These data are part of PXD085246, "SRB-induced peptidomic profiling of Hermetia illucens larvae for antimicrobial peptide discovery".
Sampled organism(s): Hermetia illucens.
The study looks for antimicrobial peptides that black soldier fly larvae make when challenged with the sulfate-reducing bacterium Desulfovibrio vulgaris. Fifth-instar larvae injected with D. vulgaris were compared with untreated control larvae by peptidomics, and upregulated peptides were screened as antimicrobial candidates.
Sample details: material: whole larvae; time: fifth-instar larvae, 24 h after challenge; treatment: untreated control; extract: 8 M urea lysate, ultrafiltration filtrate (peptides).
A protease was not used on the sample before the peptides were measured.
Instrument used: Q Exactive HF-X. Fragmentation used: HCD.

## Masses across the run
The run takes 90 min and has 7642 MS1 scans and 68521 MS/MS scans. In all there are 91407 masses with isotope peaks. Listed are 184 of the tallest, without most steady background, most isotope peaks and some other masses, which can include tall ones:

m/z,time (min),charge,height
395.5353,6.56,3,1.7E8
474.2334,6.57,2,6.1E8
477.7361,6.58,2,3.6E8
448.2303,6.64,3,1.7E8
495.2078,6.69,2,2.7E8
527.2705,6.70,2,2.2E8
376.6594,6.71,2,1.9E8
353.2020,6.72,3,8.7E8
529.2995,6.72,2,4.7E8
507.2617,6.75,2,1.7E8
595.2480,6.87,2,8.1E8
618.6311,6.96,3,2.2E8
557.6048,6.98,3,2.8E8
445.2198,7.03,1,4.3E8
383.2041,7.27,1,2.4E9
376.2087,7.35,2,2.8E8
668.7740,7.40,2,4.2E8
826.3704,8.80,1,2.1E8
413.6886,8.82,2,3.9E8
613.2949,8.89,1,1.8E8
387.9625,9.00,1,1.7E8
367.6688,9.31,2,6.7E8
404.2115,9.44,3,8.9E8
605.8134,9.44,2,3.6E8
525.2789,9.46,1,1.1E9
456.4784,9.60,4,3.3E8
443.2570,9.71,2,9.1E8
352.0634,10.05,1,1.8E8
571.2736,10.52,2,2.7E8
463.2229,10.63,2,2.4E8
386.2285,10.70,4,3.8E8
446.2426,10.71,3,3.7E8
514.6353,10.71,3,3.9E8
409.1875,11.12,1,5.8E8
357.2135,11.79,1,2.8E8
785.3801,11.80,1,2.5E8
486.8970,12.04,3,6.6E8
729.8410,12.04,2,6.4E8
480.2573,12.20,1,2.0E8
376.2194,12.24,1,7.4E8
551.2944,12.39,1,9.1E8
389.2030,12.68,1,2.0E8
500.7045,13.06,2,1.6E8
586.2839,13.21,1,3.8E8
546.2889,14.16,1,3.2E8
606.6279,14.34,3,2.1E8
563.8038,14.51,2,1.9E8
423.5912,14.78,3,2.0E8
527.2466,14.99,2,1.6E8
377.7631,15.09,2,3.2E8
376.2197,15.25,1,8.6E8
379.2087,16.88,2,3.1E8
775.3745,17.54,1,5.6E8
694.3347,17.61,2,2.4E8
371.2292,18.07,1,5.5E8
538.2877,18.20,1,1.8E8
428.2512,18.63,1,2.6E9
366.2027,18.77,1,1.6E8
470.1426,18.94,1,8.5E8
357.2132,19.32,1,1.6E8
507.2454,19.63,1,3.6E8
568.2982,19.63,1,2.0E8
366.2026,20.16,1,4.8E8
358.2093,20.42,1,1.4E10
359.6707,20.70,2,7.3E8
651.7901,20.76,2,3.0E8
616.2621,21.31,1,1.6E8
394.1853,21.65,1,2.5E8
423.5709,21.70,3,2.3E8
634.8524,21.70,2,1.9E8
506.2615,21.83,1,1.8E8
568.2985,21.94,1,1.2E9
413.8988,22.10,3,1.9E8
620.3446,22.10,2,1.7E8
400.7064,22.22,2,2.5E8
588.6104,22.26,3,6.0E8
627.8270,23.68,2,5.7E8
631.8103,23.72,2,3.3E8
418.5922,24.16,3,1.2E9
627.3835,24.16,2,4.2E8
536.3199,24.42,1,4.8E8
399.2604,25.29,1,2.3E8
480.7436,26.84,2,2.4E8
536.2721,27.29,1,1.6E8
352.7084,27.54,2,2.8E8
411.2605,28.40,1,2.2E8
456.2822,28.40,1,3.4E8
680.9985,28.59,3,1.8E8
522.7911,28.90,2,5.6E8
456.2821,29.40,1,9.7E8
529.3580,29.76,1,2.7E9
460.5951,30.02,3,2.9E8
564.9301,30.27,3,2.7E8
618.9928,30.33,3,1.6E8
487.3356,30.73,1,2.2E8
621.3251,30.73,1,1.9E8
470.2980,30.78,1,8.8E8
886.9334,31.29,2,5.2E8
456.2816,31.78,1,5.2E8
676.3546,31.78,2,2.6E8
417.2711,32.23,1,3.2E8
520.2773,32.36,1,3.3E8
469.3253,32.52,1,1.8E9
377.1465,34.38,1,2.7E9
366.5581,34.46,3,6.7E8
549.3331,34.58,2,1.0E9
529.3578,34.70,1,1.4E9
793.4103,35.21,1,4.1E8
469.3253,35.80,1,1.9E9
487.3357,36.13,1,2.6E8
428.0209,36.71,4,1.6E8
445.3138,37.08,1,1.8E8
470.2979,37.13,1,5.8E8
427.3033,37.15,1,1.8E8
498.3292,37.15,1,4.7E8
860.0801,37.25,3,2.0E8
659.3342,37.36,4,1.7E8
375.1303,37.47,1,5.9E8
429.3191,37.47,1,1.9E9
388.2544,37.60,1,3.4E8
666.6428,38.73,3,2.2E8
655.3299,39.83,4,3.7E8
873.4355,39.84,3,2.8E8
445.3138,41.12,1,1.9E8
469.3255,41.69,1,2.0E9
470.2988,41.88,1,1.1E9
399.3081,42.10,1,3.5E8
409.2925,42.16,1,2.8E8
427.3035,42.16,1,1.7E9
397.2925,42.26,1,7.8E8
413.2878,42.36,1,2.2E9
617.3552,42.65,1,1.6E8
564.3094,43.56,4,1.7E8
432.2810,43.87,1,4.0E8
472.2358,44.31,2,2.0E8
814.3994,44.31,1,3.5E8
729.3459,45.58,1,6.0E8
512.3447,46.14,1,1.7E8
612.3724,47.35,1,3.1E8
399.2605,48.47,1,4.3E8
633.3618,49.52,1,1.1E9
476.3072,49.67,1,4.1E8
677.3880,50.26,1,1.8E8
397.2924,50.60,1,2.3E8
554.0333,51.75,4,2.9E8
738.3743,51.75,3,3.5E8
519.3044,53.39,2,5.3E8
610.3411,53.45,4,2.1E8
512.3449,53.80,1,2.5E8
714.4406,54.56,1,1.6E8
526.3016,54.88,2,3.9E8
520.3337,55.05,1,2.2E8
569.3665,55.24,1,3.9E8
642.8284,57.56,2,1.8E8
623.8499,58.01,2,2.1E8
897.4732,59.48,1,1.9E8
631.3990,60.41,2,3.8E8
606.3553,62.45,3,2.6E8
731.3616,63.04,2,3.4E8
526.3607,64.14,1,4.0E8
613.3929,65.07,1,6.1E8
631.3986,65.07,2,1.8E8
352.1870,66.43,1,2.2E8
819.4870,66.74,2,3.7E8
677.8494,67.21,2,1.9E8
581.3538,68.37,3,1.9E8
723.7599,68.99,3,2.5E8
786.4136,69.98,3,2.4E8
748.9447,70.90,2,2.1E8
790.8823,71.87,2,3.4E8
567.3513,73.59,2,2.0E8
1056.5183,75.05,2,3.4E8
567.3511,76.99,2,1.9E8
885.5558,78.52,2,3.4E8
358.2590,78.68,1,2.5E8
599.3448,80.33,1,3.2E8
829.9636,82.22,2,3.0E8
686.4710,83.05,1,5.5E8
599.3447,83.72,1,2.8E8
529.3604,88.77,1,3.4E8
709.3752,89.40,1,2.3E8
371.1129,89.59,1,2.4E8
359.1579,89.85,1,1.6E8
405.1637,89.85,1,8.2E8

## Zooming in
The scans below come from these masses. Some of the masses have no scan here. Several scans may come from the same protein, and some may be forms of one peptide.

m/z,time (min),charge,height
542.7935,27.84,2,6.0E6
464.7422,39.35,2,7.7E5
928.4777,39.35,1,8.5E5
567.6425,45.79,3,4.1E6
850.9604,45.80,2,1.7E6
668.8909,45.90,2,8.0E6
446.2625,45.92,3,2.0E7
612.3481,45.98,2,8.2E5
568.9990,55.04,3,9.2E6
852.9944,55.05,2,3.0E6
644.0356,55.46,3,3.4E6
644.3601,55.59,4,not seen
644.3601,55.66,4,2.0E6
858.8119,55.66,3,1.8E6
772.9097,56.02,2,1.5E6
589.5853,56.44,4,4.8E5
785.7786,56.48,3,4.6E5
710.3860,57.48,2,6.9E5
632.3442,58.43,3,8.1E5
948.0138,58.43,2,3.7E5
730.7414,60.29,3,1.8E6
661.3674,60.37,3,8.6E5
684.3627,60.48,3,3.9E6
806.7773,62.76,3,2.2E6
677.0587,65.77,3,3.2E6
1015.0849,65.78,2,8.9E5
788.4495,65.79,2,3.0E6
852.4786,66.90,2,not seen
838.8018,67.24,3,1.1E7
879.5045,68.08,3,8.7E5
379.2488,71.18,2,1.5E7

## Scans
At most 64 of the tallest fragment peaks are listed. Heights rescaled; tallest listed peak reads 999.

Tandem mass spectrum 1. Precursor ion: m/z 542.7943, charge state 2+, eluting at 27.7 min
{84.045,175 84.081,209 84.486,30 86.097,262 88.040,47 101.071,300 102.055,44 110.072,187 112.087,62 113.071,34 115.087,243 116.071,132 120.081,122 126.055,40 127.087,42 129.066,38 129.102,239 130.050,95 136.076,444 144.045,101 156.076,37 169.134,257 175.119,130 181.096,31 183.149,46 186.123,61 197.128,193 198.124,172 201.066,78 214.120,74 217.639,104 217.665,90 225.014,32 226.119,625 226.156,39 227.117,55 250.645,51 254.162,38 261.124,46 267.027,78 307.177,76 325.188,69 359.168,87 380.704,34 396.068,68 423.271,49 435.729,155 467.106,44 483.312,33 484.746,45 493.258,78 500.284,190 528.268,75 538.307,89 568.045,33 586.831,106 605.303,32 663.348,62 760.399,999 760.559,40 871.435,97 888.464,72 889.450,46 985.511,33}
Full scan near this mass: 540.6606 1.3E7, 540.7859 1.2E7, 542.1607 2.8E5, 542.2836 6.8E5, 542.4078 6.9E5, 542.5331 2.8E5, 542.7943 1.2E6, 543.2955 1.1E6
Suggested sequence: VPQPYPVER
Assignment confidence: good, 95%
Assignments:
mz,ion
84.045,imm. E-H2O
101.071,imm. Q
102.055,imm. E
112.087,imm. R-NH3
136.076,imm. Y
169.134,a2
175.119,y1
197.128,b2
250.645,y4++
307.177,b3-H2O
325.188,b3
380.704,y6++
435.729,y7-H2O++
484.746,y8-NH3++
493.258,y8++
500.284,y4
663.348,y5
760.399,y6
871.435,y7-NH3
888.464,y7
985.511,y8

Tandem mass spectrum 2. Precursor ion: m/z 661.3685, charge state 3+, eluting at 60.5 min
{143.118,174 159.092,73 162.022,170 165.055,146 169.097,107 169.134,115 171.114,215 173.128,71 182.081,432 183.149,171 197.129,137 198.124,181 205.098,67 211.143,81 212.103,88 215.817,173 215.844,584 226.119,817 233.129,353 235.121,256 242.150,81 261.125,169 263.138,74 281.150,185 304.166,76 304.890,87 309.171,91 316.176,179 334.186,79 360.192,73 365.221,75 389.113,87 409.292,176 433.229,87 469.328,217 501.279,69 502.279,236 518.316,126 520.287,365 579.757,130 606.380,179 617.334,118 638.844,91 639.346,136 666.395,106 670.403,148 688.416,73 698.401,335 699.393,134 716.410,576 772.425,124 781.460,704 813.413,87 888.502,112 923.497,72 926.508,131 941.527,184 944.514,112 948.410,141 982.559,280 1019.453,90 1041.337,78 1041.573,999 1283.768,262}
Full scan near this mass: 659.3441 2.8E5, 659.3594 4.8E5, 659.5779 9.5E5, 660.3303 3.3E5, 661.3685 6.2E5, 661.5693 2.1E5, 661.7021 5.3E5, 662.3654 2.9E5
Suggested sequence: HPVSVPVPQPYPVERAIP
Assignment confidence: firm, 99%
Assignments:
mz,ion
211.143,y2-H2O
235.121,b2
309.171,b6++
316.176,b3-H2O
334.186,b3
360.192,int(YPV)
502.279,b5-H2O
520.287,b5
617.334,b6
666.395,y6-H2O
688.416,a7
698.401,b7-H2O
699.393,b13++
716.410,b7
772.425,y14-H2O++
781.460,y7
923.497,b9-H2O
926.508,y8-H2O
941.527,b9
944.514,y8
1041.573,y9

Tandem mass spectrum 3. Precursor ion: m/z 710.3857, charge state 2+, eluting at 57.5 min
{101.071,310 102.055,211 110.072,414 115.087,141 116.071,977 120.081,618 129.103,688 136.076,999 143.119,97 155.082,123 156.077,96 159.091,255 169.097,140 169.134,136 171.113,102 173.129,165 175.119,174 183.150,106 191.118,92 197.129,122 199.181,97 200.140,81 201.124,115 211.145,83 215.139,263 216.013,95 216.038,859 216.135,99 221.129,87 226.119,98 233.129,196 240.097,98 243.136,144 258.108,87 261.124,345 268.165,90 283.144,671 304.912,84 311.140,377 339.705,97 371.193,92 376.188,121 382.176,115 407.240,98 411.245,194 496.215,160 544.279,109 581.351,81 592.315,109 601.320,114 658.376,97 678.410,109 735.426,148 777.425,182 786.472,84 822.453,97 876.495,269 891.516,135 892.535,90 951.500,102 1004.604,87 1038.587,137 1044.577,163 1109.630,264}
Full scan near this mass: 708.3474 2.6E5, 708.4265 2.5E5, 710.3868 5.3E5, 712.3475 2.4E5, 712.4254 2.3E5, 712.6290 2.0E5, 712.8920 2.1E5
Suggested sequence: IEQVAVHVPAPYP
Assignment confidence: good, 85%
Assignments:
mz,ion
101.071,imm. Q
102.055,imm. E
110.072,imm. H
116.071,y1
136.076,imm. Y
215.139,a2
243.136,b2
261.124,y2-H2O
268.165,int(VPA)
371.193,b3
376.188,y3
407.240,int(VAVH)
544.279,y5
777.425,b7
876.495,b8
1044.577,b10

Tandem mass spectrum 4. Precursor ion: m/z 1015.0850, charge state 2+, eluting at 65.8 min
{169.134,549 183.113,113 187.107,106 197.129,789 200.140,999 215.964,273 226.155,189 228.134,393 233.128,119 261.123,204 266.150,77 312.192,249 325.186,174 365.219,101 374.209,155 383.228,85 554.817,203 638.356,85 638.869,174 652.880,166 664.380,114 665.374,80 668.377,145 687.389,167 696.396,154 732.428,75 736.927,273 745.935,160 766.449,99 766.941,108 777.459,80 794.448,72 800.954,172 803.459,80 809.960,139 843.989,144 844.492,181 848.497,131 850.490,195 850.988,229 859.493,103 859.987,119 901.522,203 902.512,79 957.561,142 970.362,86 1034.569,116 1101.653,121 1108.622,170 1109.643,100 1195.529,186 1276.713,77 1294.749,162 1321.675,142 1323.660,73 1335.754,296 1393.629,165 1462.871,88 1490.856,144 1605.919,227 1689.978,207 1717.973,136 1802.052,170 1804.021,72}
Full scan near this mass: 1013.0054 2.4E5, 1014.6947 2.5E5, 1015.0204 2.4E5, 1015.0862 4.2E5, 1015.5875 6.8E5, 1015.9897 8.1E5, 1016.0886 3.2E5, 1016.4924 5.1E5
Suggested sequence: NIPVPVDRPIPHPVSVPVP
Assignment confidence: firm, 99%
Assignments:
mz,ion
187.107,int(VS)
197.129,y2-H2O
200.140,a2
228.134,b2
312.192,y3
325.186,b3
383.228,int(PVSV)
638.869,y12-H2O++
664.380,int(PVPVDR)
668.377,b12++
696.396,y13-H2O++
745.935,y14-H2O++
766.449,b14++
794.448,y15-H2O++
800.954,b15-H2O++
803.459,y15++
809.960,b15++
843.989,y16-H2O++
844.492,y16-NH3++
850.490,b16-H2O++
850.988,b16-NH3++
859.493,b16++
859.987,b16++ isotope
901.522,y17++
957.561,b18++
1101.653,b10
1294.749,y12
1335.754,b12
1490.856,y14-H2O
1605.919,y15
1689.978,a16
1717.973,b16
1802.052,y17

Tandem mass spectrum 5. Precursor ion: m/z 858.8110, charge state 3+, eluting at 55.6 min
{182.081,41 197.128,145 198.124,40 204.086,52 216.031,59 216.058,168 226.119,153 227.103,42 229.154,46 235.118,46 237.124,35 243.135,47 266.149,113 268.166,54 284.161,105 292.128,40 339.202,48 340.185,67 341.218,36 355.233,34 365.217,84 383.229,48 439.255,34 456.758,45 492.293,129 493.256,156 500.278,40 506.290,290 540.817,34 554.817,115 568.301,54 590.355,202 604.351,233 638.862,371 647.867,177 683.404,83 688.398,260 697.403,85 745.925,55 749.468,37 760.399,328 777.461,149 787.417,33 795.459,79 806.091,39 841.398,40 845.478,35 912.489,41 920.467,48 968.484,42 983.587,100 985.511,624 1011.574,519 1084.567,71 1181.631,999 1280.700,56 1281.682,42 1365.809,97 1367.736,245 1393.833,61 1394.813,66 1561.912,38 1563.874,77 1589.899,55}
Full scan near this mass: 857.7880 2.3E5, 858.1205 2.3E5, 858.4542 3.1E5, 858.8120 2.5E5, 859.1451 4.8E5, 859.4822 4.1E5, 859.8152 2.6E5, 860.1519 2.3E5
Compared with scan 1, this peptide measures about 1489.84 Da heavier. The peaks in common include that scan's b2, y4, y6, y8 and y8++.
Suggested sequence: VPVDRPIPHPVSVPVPQPYPVER
Assignment confidence: firm, 99%
Assignments:
mz,ion
197.128,b2
198.124,int(PQ-CO)
226.119,int(PQ)
235.118,int(PH)
266.149,int(PVS-H2O)
284.161,int(PVS)
383.229,int(PVSV)
493.256,y8++
500.278,y4
506.290,b9++
554.817,b10++
604.351,b11++
638.862,b12-H2O++
647.867,b12++
688.398,b13-H2O++
697.403,b13++
745.925,b14++
749.468,a7
760.399,y6
777.461,b7
795.459,b15++
968.484,y8-NH3
985.511,y8
1011.574,b9
1181.631,y10
1280.700,y11
1367.736,y12

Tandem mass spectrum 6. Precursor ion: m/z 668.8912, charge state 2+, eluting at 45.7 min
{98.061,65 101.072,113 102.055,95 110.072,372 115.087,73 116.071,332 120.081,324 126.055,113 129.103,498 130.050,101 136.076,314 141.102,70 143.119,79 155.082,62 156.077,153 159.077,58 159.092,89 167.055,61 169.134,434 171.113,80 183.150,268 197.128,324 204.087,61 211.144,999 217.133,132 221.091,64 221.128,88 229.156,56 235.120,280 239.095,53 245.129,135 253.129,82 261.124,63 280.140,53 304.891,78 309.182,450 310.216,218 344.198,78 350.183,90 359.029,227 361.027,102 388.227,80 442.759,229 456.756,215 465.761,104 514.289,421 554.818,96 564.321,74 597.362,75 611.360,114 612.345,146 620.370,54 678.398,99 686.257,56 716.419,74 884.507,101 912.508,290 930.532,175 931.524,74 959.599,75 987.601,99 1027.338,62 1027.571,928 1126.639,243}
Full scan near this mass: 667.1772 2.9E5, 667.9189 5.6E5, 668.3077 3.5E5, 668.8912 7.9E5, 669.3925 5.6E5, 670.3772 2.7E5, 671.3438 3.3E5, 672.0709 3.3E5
Suggested sequence: IPVPVDRPIPHP
Assignment confidence: firm, 99%
Assignments:
mz,ion
98.061,y1-H2O
110.072,imm. H
116.071,y1
169.134,int(PV-CO)
183.150,a2
197.128,int(PV)
211.144,b2
235.120,y2-H2O
253.129,y2
310.216,b3
350.183,y3
456.756,y8-H2O++
465.761,y8++
514.289,y9++
554.818,y10-H2O++
611.360,b11++
612.345,y11++
678.398,int(PVDRPI)
716.419,y6
912.508,y8-H2O
959.599,a9
987.601,b9
1027.571,y9
1126.639,y10

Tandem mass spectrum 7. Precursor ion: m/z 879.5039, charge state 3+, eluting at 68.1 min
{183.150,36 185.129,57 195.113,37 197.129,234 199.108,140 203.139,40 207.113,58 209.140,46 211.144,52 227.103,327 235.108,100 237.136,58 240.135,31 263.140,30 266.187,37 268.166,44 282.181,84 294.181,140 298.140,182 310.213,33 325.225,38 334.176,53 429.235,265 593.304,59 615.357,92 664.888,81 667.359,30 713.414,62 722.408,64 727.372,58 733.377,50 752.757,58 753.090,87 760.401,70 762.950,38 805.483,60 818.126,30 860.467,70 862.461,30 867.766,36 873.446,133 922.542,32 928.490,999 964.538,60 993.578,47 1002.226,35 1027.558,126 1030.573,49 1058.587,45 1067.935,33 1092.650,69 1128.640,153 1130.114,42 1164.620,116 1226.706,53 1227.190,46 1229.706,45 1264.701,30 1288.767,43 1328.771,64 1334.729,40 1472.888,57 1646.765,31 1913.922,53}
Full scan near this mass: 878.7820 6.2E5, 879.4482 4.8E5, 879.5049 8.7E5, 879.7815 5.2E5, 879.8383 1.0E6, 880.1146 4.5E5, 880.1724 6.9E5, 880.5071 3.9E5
Suggested sequence: AIPVPVKQIEQVAVHVPAPYPVER
Assignment confidence: good, 90%
Assignments:
mz,ion
185.129,b2
268.166,int(VPA)
282.181,b3
294.181,int(PVP)
310.213,int(IPV)
325.225,int(PVK)
760.401,y6
805.483,b15++
818.126,y22+++
928.490,y8
1027.558,y9
1030.573,y18++
1128.640,y20++
1164.620,y10
1226.706,y22++
1334.729,y12
1472.888,b14

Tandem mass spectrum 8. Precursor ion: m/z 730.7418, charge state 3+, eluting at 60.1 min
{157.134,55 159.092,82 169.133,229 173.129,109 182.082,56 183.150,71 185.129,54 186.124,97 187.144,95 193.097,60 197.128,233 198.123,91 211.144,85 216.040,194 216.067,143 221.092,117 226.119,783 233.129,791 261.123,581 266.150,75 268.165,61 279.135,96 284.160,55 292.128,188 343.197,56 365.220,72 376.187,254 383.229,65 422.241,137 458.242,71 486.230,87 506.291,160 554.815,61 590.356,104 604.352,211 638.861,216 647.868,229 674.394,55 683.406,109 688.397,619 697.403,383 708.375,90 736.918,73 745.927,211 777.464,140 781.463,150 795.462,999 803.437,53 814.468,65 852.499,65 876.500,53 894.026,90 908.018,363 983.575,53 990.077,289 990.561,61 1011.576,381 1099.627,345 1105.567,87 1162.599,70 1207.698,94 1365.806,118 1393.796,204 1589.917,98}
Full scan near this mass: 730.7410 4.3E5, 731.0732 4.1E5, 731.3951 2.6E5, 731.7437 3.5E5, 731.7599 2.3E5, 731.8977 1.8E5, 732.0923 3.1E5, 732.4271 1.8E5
Against scan 5, the neutral mass is about 384.21 Da lighter. Recurring here: that scan's b9, b9++, b10++, b11++, b12++, b13++, b14++ and b15++. Shifted by that mass: scan 5's y6 to 376.187 (y3 here).
Suggested sequence: VPVDRPIPHPVSVPVPQPYP
Assignment confidence: firm, 99%
Assignments:
mz,ion
169.133,a2
183.150,int(PI-CO)
197.128,b2
198.123,int(PQ-CO)
211.144,int(PI)
226.119,int(PQ)
261.123,y2-H2O
266.150,int(PVS-H2O)
279.135,y2
284.160,int(PVS)
376.187,y3
383.229,int(PVSV)
422.241,int(PVPQ)
506.291,b9++
554.815,b10++
604.352,b11++
638.861,b12-H2O++
647.868,b12++
688.397,b13-H2O++
697.403,b13++
736.918,b14-H2O++
745.927,b14++
777.464,b7
795.462,b15++
803.437,y15-H2O++
908.018,b17++
983.575,a9
1011.576,b9
1207.698,b11
1365.806,a13
1393.796,b13
1589.917,b15

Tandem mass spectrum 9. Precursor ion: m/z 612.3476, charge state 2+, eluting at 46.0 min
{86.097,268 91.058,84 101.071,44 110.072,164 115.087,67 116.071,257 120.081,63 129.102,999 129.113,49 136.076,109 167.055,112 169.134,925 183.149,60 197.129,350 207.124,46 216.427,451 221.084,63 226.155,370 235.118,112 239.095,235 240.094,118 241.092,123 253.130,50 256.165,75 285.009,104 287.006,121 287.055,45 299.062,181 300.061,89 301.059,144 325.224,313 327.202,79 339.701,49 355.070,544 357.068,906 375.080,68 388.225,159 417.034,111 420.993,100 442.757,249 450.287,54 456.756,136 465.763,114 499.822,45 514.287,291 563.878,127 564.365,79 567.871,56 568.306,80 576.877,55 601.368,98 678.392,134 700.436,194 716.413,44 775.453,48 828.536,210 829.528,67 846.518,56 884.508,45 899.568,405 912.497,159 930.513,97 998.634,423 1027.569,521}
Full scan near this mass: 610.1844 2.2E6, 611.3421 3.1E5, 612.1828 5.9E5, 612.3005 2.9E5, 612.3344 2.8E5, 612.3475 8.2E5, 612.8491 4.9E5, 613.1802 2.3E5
Relative to scan 6, this peptide measures about 113.09 Da lighter. The peaks in common include that scan's y1, y2, y6, y8++, y9 and y9++. Moved by the same mass: that scan's b3 to 197.129 (b2 here).
Suggested sequence: PVPVDRPIPHP
Assignment confidence: tentative, 50%
Assignments:
mz,ion
86.097,imm. L/I
110.072,imm. H
116.071,y1
129.113,imm. R
169.134,a2
197.129,b2
235.118,y2-H2O
253.130,y2
456.756,y8-H2O++
465.763,y8++
514.287,y9++
678.392,int(PVDRPI)
716.413,y6
912.497,y8-H2O
930.513,y8
1027.569,y9

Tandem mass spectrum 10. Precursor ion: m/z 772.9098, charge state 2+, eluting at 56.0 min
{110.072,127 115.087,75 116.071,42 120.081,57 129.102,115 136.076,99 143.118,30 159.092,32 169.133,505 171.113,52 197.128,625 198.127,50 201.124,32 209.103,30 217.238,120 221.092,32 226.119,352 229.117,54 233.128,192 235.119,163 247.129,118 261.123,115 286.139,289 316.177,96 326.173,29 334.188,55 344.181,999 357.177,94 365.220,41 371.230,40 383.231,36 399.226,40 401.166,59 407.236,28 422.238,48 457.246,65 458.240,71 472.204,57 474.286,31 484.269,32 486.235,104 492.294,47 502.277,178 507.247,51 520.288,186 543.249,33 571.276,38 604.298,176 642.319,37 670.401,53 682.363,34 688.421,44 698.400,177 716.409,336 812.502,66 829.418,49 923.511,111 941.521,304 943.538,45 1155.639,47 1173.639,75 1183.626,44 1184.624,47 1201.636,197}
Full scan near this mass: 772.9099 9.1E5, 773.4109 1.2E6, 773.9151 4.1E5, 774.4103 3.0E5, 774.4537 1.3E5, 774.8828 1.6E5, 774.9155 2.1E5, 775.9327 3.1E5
Against scan 2, the neutral mass is about 437.28 Da lighter. Shared peaks include that scan's b2, b3, b5, b7 and b9. Moved by the same mass: scan 2's y7 to 344.181 (y3 here), y8 to 507.247 (y4 here), y9 to 604.298 (y5 here).
Suggested sequence: HPVSVPVPQPYPVE
Assignment confidence: firm, 99%
Assignments:
mz,ion
110.072,imm. H
136.076,imm. Y
169.133,int(PV-CO)
197.128,int(PV)
226.119,int(PQ)
229.117,y2-H2O
233.128,int(PY-CO)
235.119,b2
247.129,y2
261.123,int(PY)
316.177,b3-H2O
326.173,y3-H2O
334.188,b3
344.181,y3
383.231,int(PVSV)
407.236,b8++
422.238,int(PVPQ)
457.246,int(PYPV)
486.235,int(PQPY)
492.294,a5
502.277,b5-H2O
507.247,y4
520.288,b5
604.298,y5
698.400,b7-H2O
716.409,b7
923.511,b9-H2O
941.521,b9
1173.639,a11
1183.626,b11-H2O
1184.624,b11-H2O isotope
1201.636,b11

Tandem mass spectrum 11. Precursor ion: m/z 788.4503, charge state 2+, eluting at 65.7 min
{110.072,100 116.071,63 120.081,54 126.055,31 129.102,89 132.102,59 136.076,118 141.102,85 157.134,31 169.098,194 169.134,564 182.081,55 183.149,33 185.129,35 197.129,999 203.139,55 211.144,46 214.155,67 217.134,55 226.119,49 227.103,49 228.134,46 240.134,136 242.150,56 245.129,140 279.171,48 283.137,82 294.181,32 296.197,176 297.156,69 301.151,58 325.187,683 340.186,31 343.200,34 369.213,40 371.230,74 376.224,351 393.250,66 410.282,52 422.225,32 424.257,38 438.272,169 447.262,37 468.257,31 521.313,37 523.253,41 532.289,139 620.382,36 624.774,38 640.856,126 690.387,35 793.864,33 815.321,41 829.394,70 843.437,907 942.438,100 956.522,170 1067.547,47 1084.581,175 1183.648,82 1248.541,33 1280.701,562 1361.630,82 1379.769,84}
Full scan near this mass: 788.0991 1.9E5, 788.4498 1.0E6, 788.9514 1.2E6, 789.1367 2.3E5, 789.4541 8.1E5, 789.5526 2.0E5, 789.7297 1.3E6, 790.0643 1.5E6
Suggested sequence: VPVPVQIPVDRPYP
Assignment confidence: firm, 99%
Assignments:
mz,ion
116.071,y1
136.076,imm. Y
169.134,a2
183.149,int(IP-CO)
197.129,b2
211.144,int(IP)
214.155,int(QI-CO)
228.134,int(VQ)
242.150,int(QI)
294.181,int(PVP)
296.197,b3
325.187,int(PVQ)
393.250,b4
422.225,y7++
424.257,int(VPVQ)
438.272,int(PVQI)
468.257,int(PVDR)
521.313,int(PVPVQ)
532.289,y4
620.382,b6
640.856,y11++
690.387,y12++
843.437,y7
956.522,y8
1067.547,y9-NH3
1084.581,y9
1183.648,y10
1280.701,y11
1379.769,y12

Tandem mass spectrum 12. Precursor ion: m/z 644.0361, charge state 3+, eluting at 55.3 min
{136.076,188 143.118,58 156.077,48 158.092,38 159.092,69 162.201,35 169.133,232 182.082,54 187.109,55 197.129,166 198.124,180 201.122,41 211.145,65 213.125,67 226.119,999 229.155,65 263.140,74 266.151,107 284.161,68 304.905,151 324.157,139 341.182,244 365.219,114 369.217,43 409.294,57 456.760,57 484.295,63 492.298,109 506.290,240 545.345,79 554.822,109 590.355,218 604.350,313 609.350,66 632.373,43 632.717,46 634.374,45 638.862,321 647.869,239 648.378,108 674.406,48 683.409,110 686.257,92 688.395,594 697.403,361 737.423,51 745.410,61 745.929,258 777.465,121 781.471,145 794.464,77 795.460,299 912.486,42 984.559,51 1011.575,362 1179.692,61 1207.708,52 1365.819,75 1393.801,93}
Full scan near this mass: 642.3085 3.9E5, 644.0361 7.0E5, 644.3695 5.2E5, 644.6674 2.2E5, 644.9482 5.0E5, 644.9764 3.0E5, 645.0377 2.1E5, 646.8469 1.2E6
Compared with scan 8, the neutral mass is about 260.12 Da lighter. Shared peaks include scan 8's b10++, b11, b11++, b12++, b13, b13++, b14++ and b15++.
Suggested sequence: VPVDRPIPHPVSVPVPQP
Assignment confidence: firm, 99%
Assignments:
mz,ion
169.133,a2
187.109,int(VS)
197.129,b2
211.145,int(PI)
226.119,y2-H2O
266.151,int(PVS-H2O)
284.161,int(PVS)
324.157,y3-NH3
341.182,y3
506.290,b9++
554.822,b10++
604.350,b11++
638.862,b12-H2O++
647.869,b12++
688.395,b13-H2O++
697.403,b13++
737.423,b14-NH3++
745.929,b14++
777.465,b7
795.460,b15++
1011.575,b9
1207.708,b11
1393.801,b13

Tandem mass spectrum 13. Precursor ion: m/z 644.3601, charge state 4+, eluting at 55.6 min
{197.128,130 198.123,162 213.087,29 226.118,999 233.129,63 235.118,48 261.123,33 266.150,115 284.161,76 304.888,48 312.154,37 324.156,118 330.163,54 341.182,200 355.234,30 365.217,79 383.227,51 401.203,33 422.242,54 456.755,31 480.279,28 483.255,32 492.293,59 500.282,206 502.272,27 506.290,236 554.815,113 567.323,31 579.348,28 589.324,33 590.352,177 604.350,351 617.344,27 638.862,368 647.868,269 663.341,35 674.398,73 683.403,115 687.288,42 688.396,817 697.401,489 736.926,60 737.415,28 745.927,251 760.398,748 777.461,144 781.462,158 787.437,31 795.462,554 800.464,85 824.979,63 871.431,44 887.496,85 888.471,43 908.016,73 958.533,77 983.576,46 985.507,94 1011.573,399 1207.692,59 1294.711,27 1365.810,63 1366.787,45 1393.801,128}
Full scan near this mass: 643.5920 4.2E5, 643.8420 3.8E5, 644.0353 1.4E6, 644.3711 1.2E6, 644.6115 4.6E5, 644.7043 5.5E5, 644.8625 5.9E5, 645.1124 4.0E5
Same neutral mass as scan 5, in a different charge state and at about the same time. Recurring here: scan 5's b11++, b12++, b13++, b14++, b15++, y4, y6 and y8.
Suggested sequence: VPVDRPIPHPVSVPVPQPYPVER
Assignment confidence: firm, 99%
Assignments:
mz,ion
197.128,b2
198.123,int(PQ-CO)
226.118,int(PQ)
233.129,int(PY-CO)
235.118,int(PH)
261.123,int(PY)
266.150,int(PVS-H2O)
284.161,int(PVS)
312.154,int(PVD)
383.227,int(PVSV)
422.242,int(PVPQ)
480.279,int(PVSVP)
483.255,y4-NH3
500.282,y4
506.290,b9++
554.815,b10++
567.323,b5
579.348,int(PVSVPV)
604.350,b11++
617.344,int(PHPVSV)
638.862,b12-H2O++
647.868,b12++
663.341,y5
688.396,b13-H2O++
697.401,b13++
736.926,b14-H2O++
737.415,b14-NH3++
745.927,b14++
760.398,y6
777.461,b7
795.462,b15++
871.431,y7-NH3
908.016,b17++
983.576,a9
985.507,y8
1011.573,b9
1207.692,b11
1393.801,b13

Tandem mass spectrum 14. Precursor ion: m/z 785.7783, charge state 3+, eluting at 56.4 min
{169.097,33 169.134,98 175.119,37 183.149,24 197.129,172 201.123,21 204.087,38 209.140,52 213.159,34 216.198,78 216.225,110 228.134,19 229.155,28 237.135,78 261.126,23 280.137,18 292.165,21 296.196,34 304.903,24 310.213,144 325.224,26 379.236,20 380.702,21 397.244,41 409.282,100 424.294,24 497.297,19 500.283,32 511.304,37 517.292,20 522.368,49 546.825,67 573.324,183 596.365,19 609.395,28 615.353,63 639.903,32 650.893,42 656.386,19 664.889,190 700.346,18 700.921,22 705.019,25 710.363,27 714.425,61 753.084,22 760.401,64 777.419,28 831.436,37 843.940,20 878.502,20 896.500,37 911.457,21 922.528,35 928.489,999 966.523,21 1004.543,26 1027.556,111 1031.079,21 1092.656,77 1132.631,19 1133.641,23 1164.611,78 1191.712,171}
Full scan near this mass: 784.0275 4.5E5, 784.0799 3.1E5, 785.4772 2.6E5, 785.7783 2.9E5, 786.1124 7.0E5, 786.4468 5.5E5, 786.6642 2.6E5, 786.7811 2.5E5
Compared with scan 7, this peptide measures about 281.18 Da lighter. The peaks in common include scan 7's y6, y8, y9 and y10. Moved by the same mass, divided by the ion's charge: that scan's b14 to 1191.712 (b11 here), b15++ to 664.889 (b12++ here).
Suggested sequence: VPVKQIEQVAVHVPAPYPVER
Assignment confidence: firm, 99%
Assignments:
mz,ion
169.097,int(PA)
169.134,a2
175.119,y1
197.129,b2
209.140,int(VH-CO)
228.134,int(QV)
237.135,int(VH)
261.126,int(PY)
296.196,b3
325.224,int(PVK)
380.702,y6++
424.294,b4
500.283,y4
511.304,b9++
546.825,b10++
596.365,b11++
664.889,b12++
714.425,b13++
760.401,y6
831.436,y7
911.457,y8-NH3
922.528,b8
928.489,y8
966.523,y17++
1027.556,y9
1092.656,b10
1164.611,y10
1191.712,b11

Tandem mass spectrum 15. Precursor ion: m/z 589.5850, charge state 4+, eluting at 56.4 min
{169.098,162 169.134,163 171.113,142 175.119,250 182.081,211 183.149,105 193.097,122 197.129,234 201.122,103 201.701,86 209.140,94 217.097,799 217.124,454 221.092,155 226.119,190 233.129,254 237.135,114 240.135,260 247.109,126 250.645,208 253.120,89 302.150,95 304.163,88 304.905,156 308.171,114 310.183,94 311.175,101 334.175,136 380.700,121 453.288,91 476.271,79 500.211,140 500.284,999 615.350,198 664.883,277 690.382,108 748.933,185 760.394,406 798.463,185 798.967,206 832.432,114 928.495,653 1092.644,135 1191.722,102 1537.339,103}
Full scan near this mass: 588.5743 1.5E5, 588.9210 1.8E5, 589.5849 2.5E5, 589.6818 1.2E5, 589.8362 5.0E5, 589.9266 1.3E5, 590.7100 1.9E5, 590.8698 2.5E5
Same neutral mass as scan 14, in a different charge state and at about the same time. Shared peaks include that scan's b10, b11, b12++, y1, y4, y6, y6++ and y8.
Suggested sequence: VPVKQIEQVAVHVPAPYPVER
Assignment confidence: good, 90%
Assignments:
mz,ion
169.098,int(PA)
169.134,a2
171.113,int(VA)
175.119,y1
197.129,b2
209.140,int(VH-CO)
237.135,int(VH)
250.645,y4++
304.163,y2
308.171,int(AVH)
380.700,y6++
500.284,y4
664.883,b12++
760.394,y6
798.463,b15++
798.967,b15++ isotope
928.495,y8
1092.644,b10
1191.722,b11

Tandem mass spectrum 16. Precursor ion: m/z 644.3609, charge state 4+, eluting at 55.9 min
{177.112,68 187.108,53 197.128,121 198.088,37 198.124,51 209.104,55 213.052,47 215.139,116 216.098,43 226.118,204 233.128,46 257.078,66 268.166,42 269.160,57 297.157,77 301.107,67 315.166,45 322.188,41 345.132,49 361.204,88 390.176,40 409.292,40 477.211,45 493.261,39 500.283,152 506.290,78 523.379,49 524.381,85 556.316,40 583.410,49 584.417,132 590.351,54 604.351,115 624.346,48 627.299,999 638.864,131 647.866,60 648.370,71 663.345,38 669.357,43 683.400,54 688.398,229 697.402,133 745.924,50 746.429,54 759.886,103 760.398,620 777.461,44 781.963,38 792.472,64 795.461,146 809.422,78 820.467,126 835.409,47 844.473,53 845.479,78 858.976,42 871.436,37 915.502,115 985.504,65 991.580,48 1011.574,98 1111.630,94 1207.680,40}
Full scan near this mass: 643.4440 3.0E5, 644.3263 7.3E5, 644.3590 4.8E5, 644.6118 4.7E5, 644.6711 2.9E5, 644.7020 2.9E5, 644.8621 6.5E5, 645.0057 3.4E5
The same precursor as scan 13 and at about the same time. The peaks in common include that scan's b12++, b13++, b14++, b15++, y4, y5, y6 and y8.
Suggested sequence: VPVDRPIPHPVSVPVPQPYPVER
Assignment confidence: firm, 99%
Assignments:
mz,ion
197.128,b2
493.261,y8++
500.283,y4
506.290,b9++
604.351,b11++
638.864,b12-H2O++
647.866,b12++
648.370,b12++ isotope
663.345,y5
688.398,b13-H2O++
697.402,b13++
745.924,b14++
746.429,b14++ isotope
760.398,y6
777.461,b7
795.461,b15++
871.436,y7-NH3
985.504,y8
1011.574,b9

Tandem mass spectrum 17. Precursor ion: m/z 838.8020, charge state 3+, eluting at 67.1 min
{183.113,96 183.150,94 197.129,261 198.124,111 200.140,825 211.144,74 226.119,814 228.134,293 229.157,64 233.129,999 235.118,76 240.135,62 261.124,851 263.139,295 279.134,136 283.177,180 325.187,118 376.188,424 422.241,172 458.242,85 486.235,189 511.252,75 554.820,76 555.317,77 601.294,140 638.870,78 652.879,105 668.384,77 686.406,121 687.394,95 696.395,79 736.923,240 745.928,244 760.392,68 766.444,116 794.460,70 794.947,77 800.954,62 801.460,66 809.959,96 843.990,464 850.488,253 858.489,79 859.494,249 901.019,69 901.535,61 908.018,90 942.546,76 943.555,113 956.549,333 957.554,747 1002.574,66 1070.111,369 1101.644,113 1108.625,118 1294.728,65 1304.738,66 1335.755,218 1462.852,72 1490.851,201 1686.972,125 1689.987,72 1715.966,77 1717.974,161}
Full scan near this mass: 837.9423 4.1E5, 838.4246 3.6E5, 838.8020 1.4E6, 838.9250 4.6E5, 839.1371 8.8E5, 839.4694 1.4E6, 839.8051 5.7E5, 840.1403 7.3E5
Relative to scan 8, this peptide measures about 324.18 Da heavier. Shared peaks include that scan's y2 and y3. Shifted by that mass, divided by the ion's charge: that scan's b7 to 1101.644 (b10 here), b9 to 1335.755 (b12 here), b9++ to 668.384 (b12++ here), b11++ to 766.444 (b14++ here), b12++ to 809.959 (b15++ here).
Suggested sequence: NIPVPVDRPIPHPVSVPVPQPYP
Assignment confidence: firm, 99%
Assignments:
mz,ion
200.140,a2
228.134,b2
261.124,y2-H2O
279.134,y2
325.187,b3
376.188,y3
422.241,int(PVPQ)
486.235,y4-H2O
601.294,y5
668.384,b12++
766.444,b14++
800.954,b15-H2O++
801.460,b15-H2O++ isotope
809.959,b15++
850.488,b16-H2O++
859.494,b16++
908.018,b17++
957.554,b18++
1070.111,b20++
1101.644,b10
1335.755,b12
1689.987,a16
1717.974,b16

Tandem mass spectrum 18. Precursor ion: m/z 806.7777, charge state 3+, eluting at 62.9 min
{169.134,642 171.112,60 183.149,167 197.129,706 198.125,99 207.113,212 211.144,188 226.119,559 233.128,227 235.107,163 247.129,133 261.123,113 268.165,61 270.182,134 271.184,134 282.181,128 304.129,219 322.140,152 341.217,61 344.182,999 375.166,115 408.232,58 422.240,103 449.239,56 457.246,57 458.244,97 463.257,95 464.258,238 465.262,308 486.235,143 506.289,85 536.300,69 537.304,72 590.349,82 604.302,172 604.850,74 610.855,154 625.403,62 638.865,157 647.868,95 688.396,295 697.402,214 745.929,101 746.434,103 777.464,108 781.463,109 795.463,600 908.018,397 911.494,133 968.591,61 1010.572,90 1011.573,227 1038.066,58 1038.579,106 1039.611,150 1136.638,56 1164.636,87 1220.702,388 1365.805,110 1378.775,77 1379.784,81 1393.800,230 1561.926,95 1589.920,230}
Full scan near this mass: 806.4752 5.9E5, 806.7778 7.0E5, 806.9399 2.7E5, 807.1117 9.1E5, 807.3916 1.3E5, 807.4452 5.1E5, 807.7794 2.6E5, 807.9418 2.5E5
Against scan 5, this peptide measures about 156.10 Da lighter. The peaks in common include scan 5's b2, b7, b9, b9++, b12++, b13++, b14++ and b15++. Moved by the same mass: that scan's y4 to 344.182 (y3 here), y6 to 604.302 (y5 here).
Suggested sequence: VPVDRPIPHPVSVPVPQPYPVE
Assignment confidence: good, 90%
Assignments:
mz,ion
169.134,a2
183.149,int(PI-CO)
197.129,b2
198.125,int(PQ-CO)
211.144,int(PI)
226.119,int(PQ)
233.128,int(PY-CO)
247.129,y2
261.123,int(PY)
344.182,y3
422.240,int(PVPQ)
457.246,int(PYPV)
486.235,int(PQPY)
506.289,b9++
604.302,y5
638.865,b12-H2O++
647.868,b12++
688.396,b13-H2O++
697.402,b13++
745.929,b14++
746.434,b14++ isotope
777.464,b7
795.463,b15++
908.018,b17++
1011.573,b9
1365.805,a13
1393.800,b13
1561.926,a15
1589.920,b15

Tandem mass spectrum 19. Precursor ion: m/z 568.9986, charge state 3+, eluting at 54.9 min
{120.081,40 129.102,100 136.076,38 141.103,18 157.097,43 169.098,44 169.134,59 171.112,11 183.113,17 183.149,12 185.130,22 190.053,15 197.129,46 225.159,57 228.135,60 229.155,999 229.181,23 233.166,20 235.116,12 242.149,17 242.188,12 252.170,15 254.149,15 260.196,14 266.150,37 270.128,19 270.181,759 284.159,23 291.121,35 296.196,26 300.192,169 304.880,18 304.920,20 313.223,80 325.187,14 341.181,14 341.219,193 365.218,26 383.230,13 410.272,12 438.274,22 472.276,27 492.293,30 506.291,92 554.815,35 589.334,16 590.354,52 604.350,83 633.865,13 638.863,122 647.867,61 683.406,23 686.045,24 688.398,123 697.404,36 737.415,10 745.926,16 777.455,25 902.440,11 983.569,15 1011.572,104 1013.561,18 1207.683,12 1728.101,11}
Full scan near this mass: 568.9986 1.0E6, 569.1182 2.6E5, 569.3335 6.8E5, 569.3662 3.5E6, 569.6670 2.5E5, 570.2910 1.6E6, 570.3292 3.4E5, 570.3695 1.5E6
Against scan 12, the neutral mass is about 225.11 Da lighter. Shared peaks include that scan's b9, b9++, b10++, b11, b11++, b12++, b13++ and b14++.
Suggested sequence: VPVDRPIPHPVSVPVP
Assignment confidence: firm, 99%
Assignments:
mz,ion
169.134,a2
197.129,b2
266.150,int(PVS-H2O)
284.159,int(PVS)
296.196,b3
383.230,int(PVSV)
506.291,b9++
554.815,b10++
604.350,b11++
638.863,b12-H2O++
647.867,b12++
688.398,b13-H2O++
697.404,b13++
737.415,b14-NH3++
745.926,b14++
777.455,b7
1011.572,b9
1207.683,b11

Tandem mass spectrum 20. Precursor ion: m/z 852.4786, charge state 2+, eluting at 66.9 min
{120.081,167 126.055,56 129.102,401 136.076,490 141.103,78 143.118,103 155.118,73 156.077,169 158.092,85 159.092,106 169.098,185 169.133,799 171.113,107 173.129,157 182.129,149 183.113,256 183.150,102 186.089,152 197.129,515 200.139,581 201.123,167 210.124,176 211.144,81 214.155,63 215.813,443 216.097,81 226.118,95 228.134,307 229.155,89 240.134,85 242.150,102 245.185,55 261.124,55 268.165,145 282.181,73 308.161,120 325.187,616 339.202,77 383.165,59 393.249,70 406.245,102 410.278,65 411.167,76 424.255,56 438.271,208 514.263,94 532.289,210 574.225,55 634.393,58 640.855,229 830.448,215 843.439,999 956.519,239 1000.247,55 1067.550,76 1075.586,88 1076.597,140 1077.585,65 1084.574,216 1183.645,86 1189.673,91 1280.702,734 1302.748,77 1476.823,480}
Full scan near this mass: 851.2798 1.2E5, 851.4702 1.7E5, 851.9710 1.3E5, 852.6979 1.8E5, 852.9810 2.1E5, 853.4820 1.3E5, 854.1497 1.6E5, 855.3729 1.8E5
Against scan 11, this peptide measures about 128.06 Da heavier. Recurring here: scan 11's y4, y7, y8, y9, y10, y11 and y11++. Shifted by that mass: scan 11's b2 to 325.187 (b3 here), b3 to 424.255 (b4 here).
Suggested sequence: QVPVPVQIPVDRPYP
Assignment confidence: firm, 99%
Assignments:
mz,ion
136.076,imm. Y
169.133,int(VP-CO)
183.150,int(IP-CO)
197.129,int(VP)
200.139,a2
210.124,b2-H2O
211.144,int(IP)
214.155,int(QI-CO)
228.134,b2
242.150,int(QI)
261.124,y2-H2O
308.161,b3-NH3
325.187,b3
339.202,int(QIP)
393.249,int(VPVP)
406.245,b4-H2O
424.255,b4
438.271,int(PVQI)
532.289,y4
634.393,int(PVPVQI)
640.855,y11++
843.439,y7
956.519,y8
1067.550,y9-NH3
1084.574,y9
1183.645,y10
1280.702,y11
1476.823,y13

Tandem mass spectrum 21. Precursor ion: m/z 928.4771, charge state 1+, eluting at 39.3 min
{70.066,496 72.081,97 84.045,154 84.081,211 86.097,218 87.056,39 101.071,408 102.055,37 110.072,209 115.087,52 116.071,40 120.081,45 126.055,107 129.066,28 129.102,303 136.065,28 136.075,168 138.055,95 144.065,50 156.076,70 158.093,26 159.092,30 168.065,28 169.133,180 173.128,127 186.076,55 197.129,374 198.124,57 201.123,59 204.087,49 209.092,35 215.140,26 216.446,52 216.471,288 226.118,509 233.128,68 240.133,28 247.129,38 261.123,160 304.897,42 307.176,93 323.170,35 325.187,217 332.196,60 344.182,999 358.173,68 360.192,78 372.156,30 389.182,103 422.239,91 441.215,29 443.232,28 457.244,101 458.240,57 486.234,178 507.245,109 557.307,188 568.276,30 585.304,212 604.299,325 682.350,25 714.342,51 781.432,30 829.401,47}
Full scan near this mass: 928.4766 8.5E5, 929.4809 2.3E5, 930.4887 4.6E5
Against scan 1, this peptide measures about 156.10 Da lighter. The peaks in common include scan 1's b2 and b3. Shifted by that mass: scan 1's y4 to 344.182 (y3 here), y5 to 507.245 (y4 here), y6 to 604.299 (y5 here).
Suggested sequence: VPQPYPVE
Assignment confidence: firm, 98%
Assignments:
mz,ion
70.066,imm. P
72.081,imm. V
84.045,imm. E-H2O
101.071,imm. Q
102.055,imm. E
136.075,imm. Y
169.133,a2
197.129,b2
198.124,int(PQ-CO)
226.118,int(PQ)
233.128,int(PY-CO)
247.129,y2
261.123,int(PY)
323.170,int(PQP)
325.187,b3
344.182,y3
358.173,int(PYP)
360.192,int(YPV)
389.182,int(QPY)
422.239,b4
457.244,int(PYPV)
486.234,int(PQPY)
507.245,y4
557.307,a5
568.276,b5-NH3
585.304,b5
604.299,y5
682.350,b6
714.342,y6-H2O
781.432,b7

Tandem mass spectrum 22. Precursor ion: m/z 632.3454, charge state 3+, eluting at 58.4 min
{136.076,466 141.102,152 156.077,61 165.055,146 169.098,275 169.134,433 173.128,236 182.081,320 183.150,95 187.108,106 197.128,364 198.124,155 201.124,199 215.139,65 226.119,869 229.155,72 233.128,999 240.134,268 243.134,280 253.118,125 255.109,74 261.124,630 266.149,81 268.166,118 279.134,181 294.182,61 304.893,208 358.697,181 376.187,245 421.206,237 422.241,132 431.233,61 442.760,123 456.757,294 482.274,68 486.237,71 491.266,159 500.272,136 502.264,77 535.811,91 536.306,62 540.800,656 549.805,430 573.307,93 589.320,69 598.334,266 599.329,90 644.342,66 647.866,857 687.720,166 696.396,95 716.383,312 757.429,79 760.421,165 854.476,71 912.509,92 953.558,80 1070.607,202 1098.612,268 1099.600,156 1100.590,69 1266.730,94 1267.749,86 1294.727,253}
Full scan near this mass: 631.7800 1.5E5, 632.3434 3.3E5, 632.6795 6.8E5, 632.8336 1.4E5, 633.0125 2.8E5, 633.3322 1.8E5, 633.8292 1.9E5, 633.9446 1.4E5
Compared with scan 8, the neutral mass is about 295.19 Da lighter. Shared peaks include that scan's y2 and y3. Moved by the same mass, divided by the ion's charge: scan 8's b7 to 482.274 (b4 here), b9 to 716.383 (b6 here), b9++ to 358.697 (b6++ here), b11 to 912.509 (b8 here), b11++ to 456.757 (b8++ here).
Suggested sequence: DRPIPHPVSVPVPQPYP
Assignment confidence: firm, 99%
Assignments:
mz,ion
136.076,imm. Y
169.098,int(VS-H2O)
169.134,int(PV-CO)
187.108,int(VS)
197.128,int(PV)
198.124,int(PQ-CO)
226.119,int(PQ)
233.128,b4-NH3++
255.109,b2-NH3
261.124,y2-H2O
279.134,y2
294.182,int(PVP)
358.697,b6++
376.187,y3
422.241,int(PVPQ)
456.757,b8++
482.274,b4
486.237,y4-H2O
491.266,b9-H2O++
500.272,b9++
540.800,b10-H2O++
549.805,b10++
598.334,b11++
647.866,b12++
696.396,b13++
716.383,b6
760.421,b14++
912.509,b8
1070.607,a10
1098.612,b10
1266.730,a12
1294.727,b12

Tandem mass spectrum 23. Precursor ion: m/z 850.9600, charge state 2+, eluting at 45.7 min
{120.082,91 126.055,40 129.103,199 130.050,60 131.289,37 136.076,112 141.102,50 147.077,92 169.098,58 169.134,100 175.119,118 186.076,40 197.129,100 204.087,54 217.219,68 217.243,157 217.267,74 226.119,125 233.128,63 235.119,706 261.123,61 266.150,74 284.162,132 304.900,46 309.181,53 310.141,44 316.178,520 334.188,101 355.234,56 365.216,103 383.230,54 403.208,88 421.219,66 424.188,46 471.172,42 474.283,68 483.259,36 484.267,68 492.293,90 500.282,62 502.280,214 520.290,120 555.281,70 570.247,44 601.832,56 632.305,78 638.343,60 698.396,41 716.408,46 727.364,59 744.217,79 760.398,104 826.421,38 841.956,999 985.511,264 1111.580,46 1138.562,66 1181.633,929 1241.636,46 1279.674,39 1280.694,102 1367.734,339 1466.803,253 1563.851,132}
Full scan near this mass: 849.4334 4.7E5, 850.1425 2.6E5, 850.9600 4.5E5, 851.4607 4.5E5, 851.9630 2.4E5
Compared with scan 10, this peptide measures about 156.10 Da heavier. Shared peaks include scan 10's b2, b3, b5 and b7. Shifted by that mass: that scan's y3 to 500.282 (y4 here), y5 to 760.398 (y6 here).
Suggested sequence: HPVSVPVPQPYPVER
Assignment confidence: firm, 99%
Assignments:
mz,ion
136.076,imm. Y
169.134,int(PV-CO)
175.119,y1
197.129,int(PV)
226.119,int(PQ)
233.128,int(PY-CO)
235.119,b2
261.123,int(PY)
266.150,int(PVS-H2O)
284.162,int(PVS)
316.178,b3-H2O
334.188,b3
383.230,int(PVSV)
403.208,b4-H2O
421.219,b4
483.259,y4-NH3
492.293,a5
500.282,y4
502.280,b5-H2O
520.290,b5
698.396,b7-H2O
716.408,b7
760.398,y6
841.956,precursor-H2O++
985.511,y8
1181.633,y10
1280.694,y11
1367.734,y12
1466.803,y13
1563.851,y14

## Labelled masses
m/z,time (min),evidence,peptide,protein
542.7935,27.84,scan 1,VPQPYPVER,Uncharacterized protein (A0A7R8URU7)
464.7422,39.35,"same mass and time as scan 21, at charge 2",VPQPYPVE,Uncharacterized protein (A0A7R8URU7)
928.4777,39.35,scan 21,VPQPYPVE,Uncharacterized protein (A0A7R8URU7)
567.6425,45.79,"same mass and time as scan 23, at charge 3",HPVSVPVPQPYPVER,Uncharacterized protein (A0A7R8URU7)
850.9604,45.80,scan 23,HPVSVPVPQPYPVER,Uncharacterized protein (A0A7R8URU7)
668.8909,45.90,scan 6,IPVPVDRPIPHP,Uncharacterized protein (A0A7R8URU7)
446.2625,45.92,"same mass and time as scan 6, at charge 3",IPVPVDRPIPHP,Uncharacterized protein (A0A7R8URU7)
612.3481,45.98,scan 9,PVPVDRPIPHP (uncertain),"Uncharacterized protein (A0A7R8URU7), if the peptide is right"
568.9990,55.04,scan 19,VPVDRPIPHPVSVPVP,Uncharacterized protein (A0A7R8URU7)
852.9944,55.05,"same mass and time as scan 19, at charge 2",VPVDRPIPHPVSVPVP,Uncharacterized protein (A0A7R8URU7)
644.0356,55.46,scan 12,VPVDRPIPHPVSVPVPQP,Uncharacterized protein (A0A7R8URU7)
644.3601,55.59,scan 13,VPVDRPIPHPVSVPVPQPYPVER,Uncharacterized protein (A0A7R8URU7)
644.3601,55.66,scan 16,VPVDRPIPHPVSVPVPQPYPVER,Uncharacterized protein (A0A7R8URU7)
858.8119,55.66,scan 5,VPVDRPIPHPVSVPVPQPYPVER,Uncharacterized protein (A0A7R8URU7)
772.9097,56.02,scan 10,HPVSVPVPQPYPVE,Uncharacterized protein (A0A7R8URU7)
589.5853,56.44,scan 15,VPVKQIEQVAVHVPAPYPVER,Uncharacterized protein (A0A7R8URU7)
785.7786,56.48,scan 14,VPVKQIEQVAVHVPAPYPVER,Uncharacterized protein (A0A7R8URU7)
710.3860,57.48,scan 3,IEQVAVHVPAPYP,Uncharacterized protein (A0A7R8URU7)
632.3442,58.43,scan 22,DRPIPHPVSVPVPQPYP,Uncharacterized protein (A0A7R8URU7)
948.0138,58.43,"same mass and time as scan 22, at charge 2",DRPIPHPVSVPVPQPYP,Uncharacterized protein (A0A7R8URU7)
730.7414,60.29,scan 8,VPVDRPIPHPVSVPVPQPYP,Uncharacterized protein (A0A7R8URU7)
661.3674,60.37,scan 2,HPVSVPVPQPYPVERAIP,Uncharacterized protein (A0A7R8URU7)
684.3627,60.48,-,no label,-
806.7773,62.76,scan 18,VPVDRPIPHPVSVPVPQPYPVE,Uncharacterized protein (A0A7R8URU7)
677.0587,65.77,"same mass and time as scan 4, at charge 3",NIPVPVDRPIPHPVSVPVP,Uncharacterized protein (A0A7R8URU7)
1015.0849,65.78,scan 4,NIPVPVDRPIPHPVSVPVP,Uncharacterized protein (A0A7R8URU7)
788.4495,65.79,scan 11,VPVPVQIPVDRPYP,Uncharacterized protein (A0A7R8URU7)
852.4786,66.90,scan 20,QVPVPVQIPVDRPYP,Uncharacterized protein (A0A7R8URU7)
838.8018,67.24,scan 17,NIPVPVDRPIPHPVSVPVPQPYP,Uncharacterized protein (A0A7R8URU7)
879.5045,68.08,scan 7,AIPVPVKQIEQVAVHVPAPYPVER,Uncharacterized protein (A0A7R8URU7)
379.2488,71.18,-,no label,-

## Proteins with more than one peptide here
- Scans 1, 2, 3, 4, 5, 6, 7, 8, 10, 11, 12, 13, 14, 15, 16, 17, 18, 19, 20, 21, 22 and 23: 19 peptides of Uncharacterized protein (HERILL_LOCUS8684, A0A7R8URU7). These scans cover residues 164-228 of its 577 residues. Scan 9 may belong here too.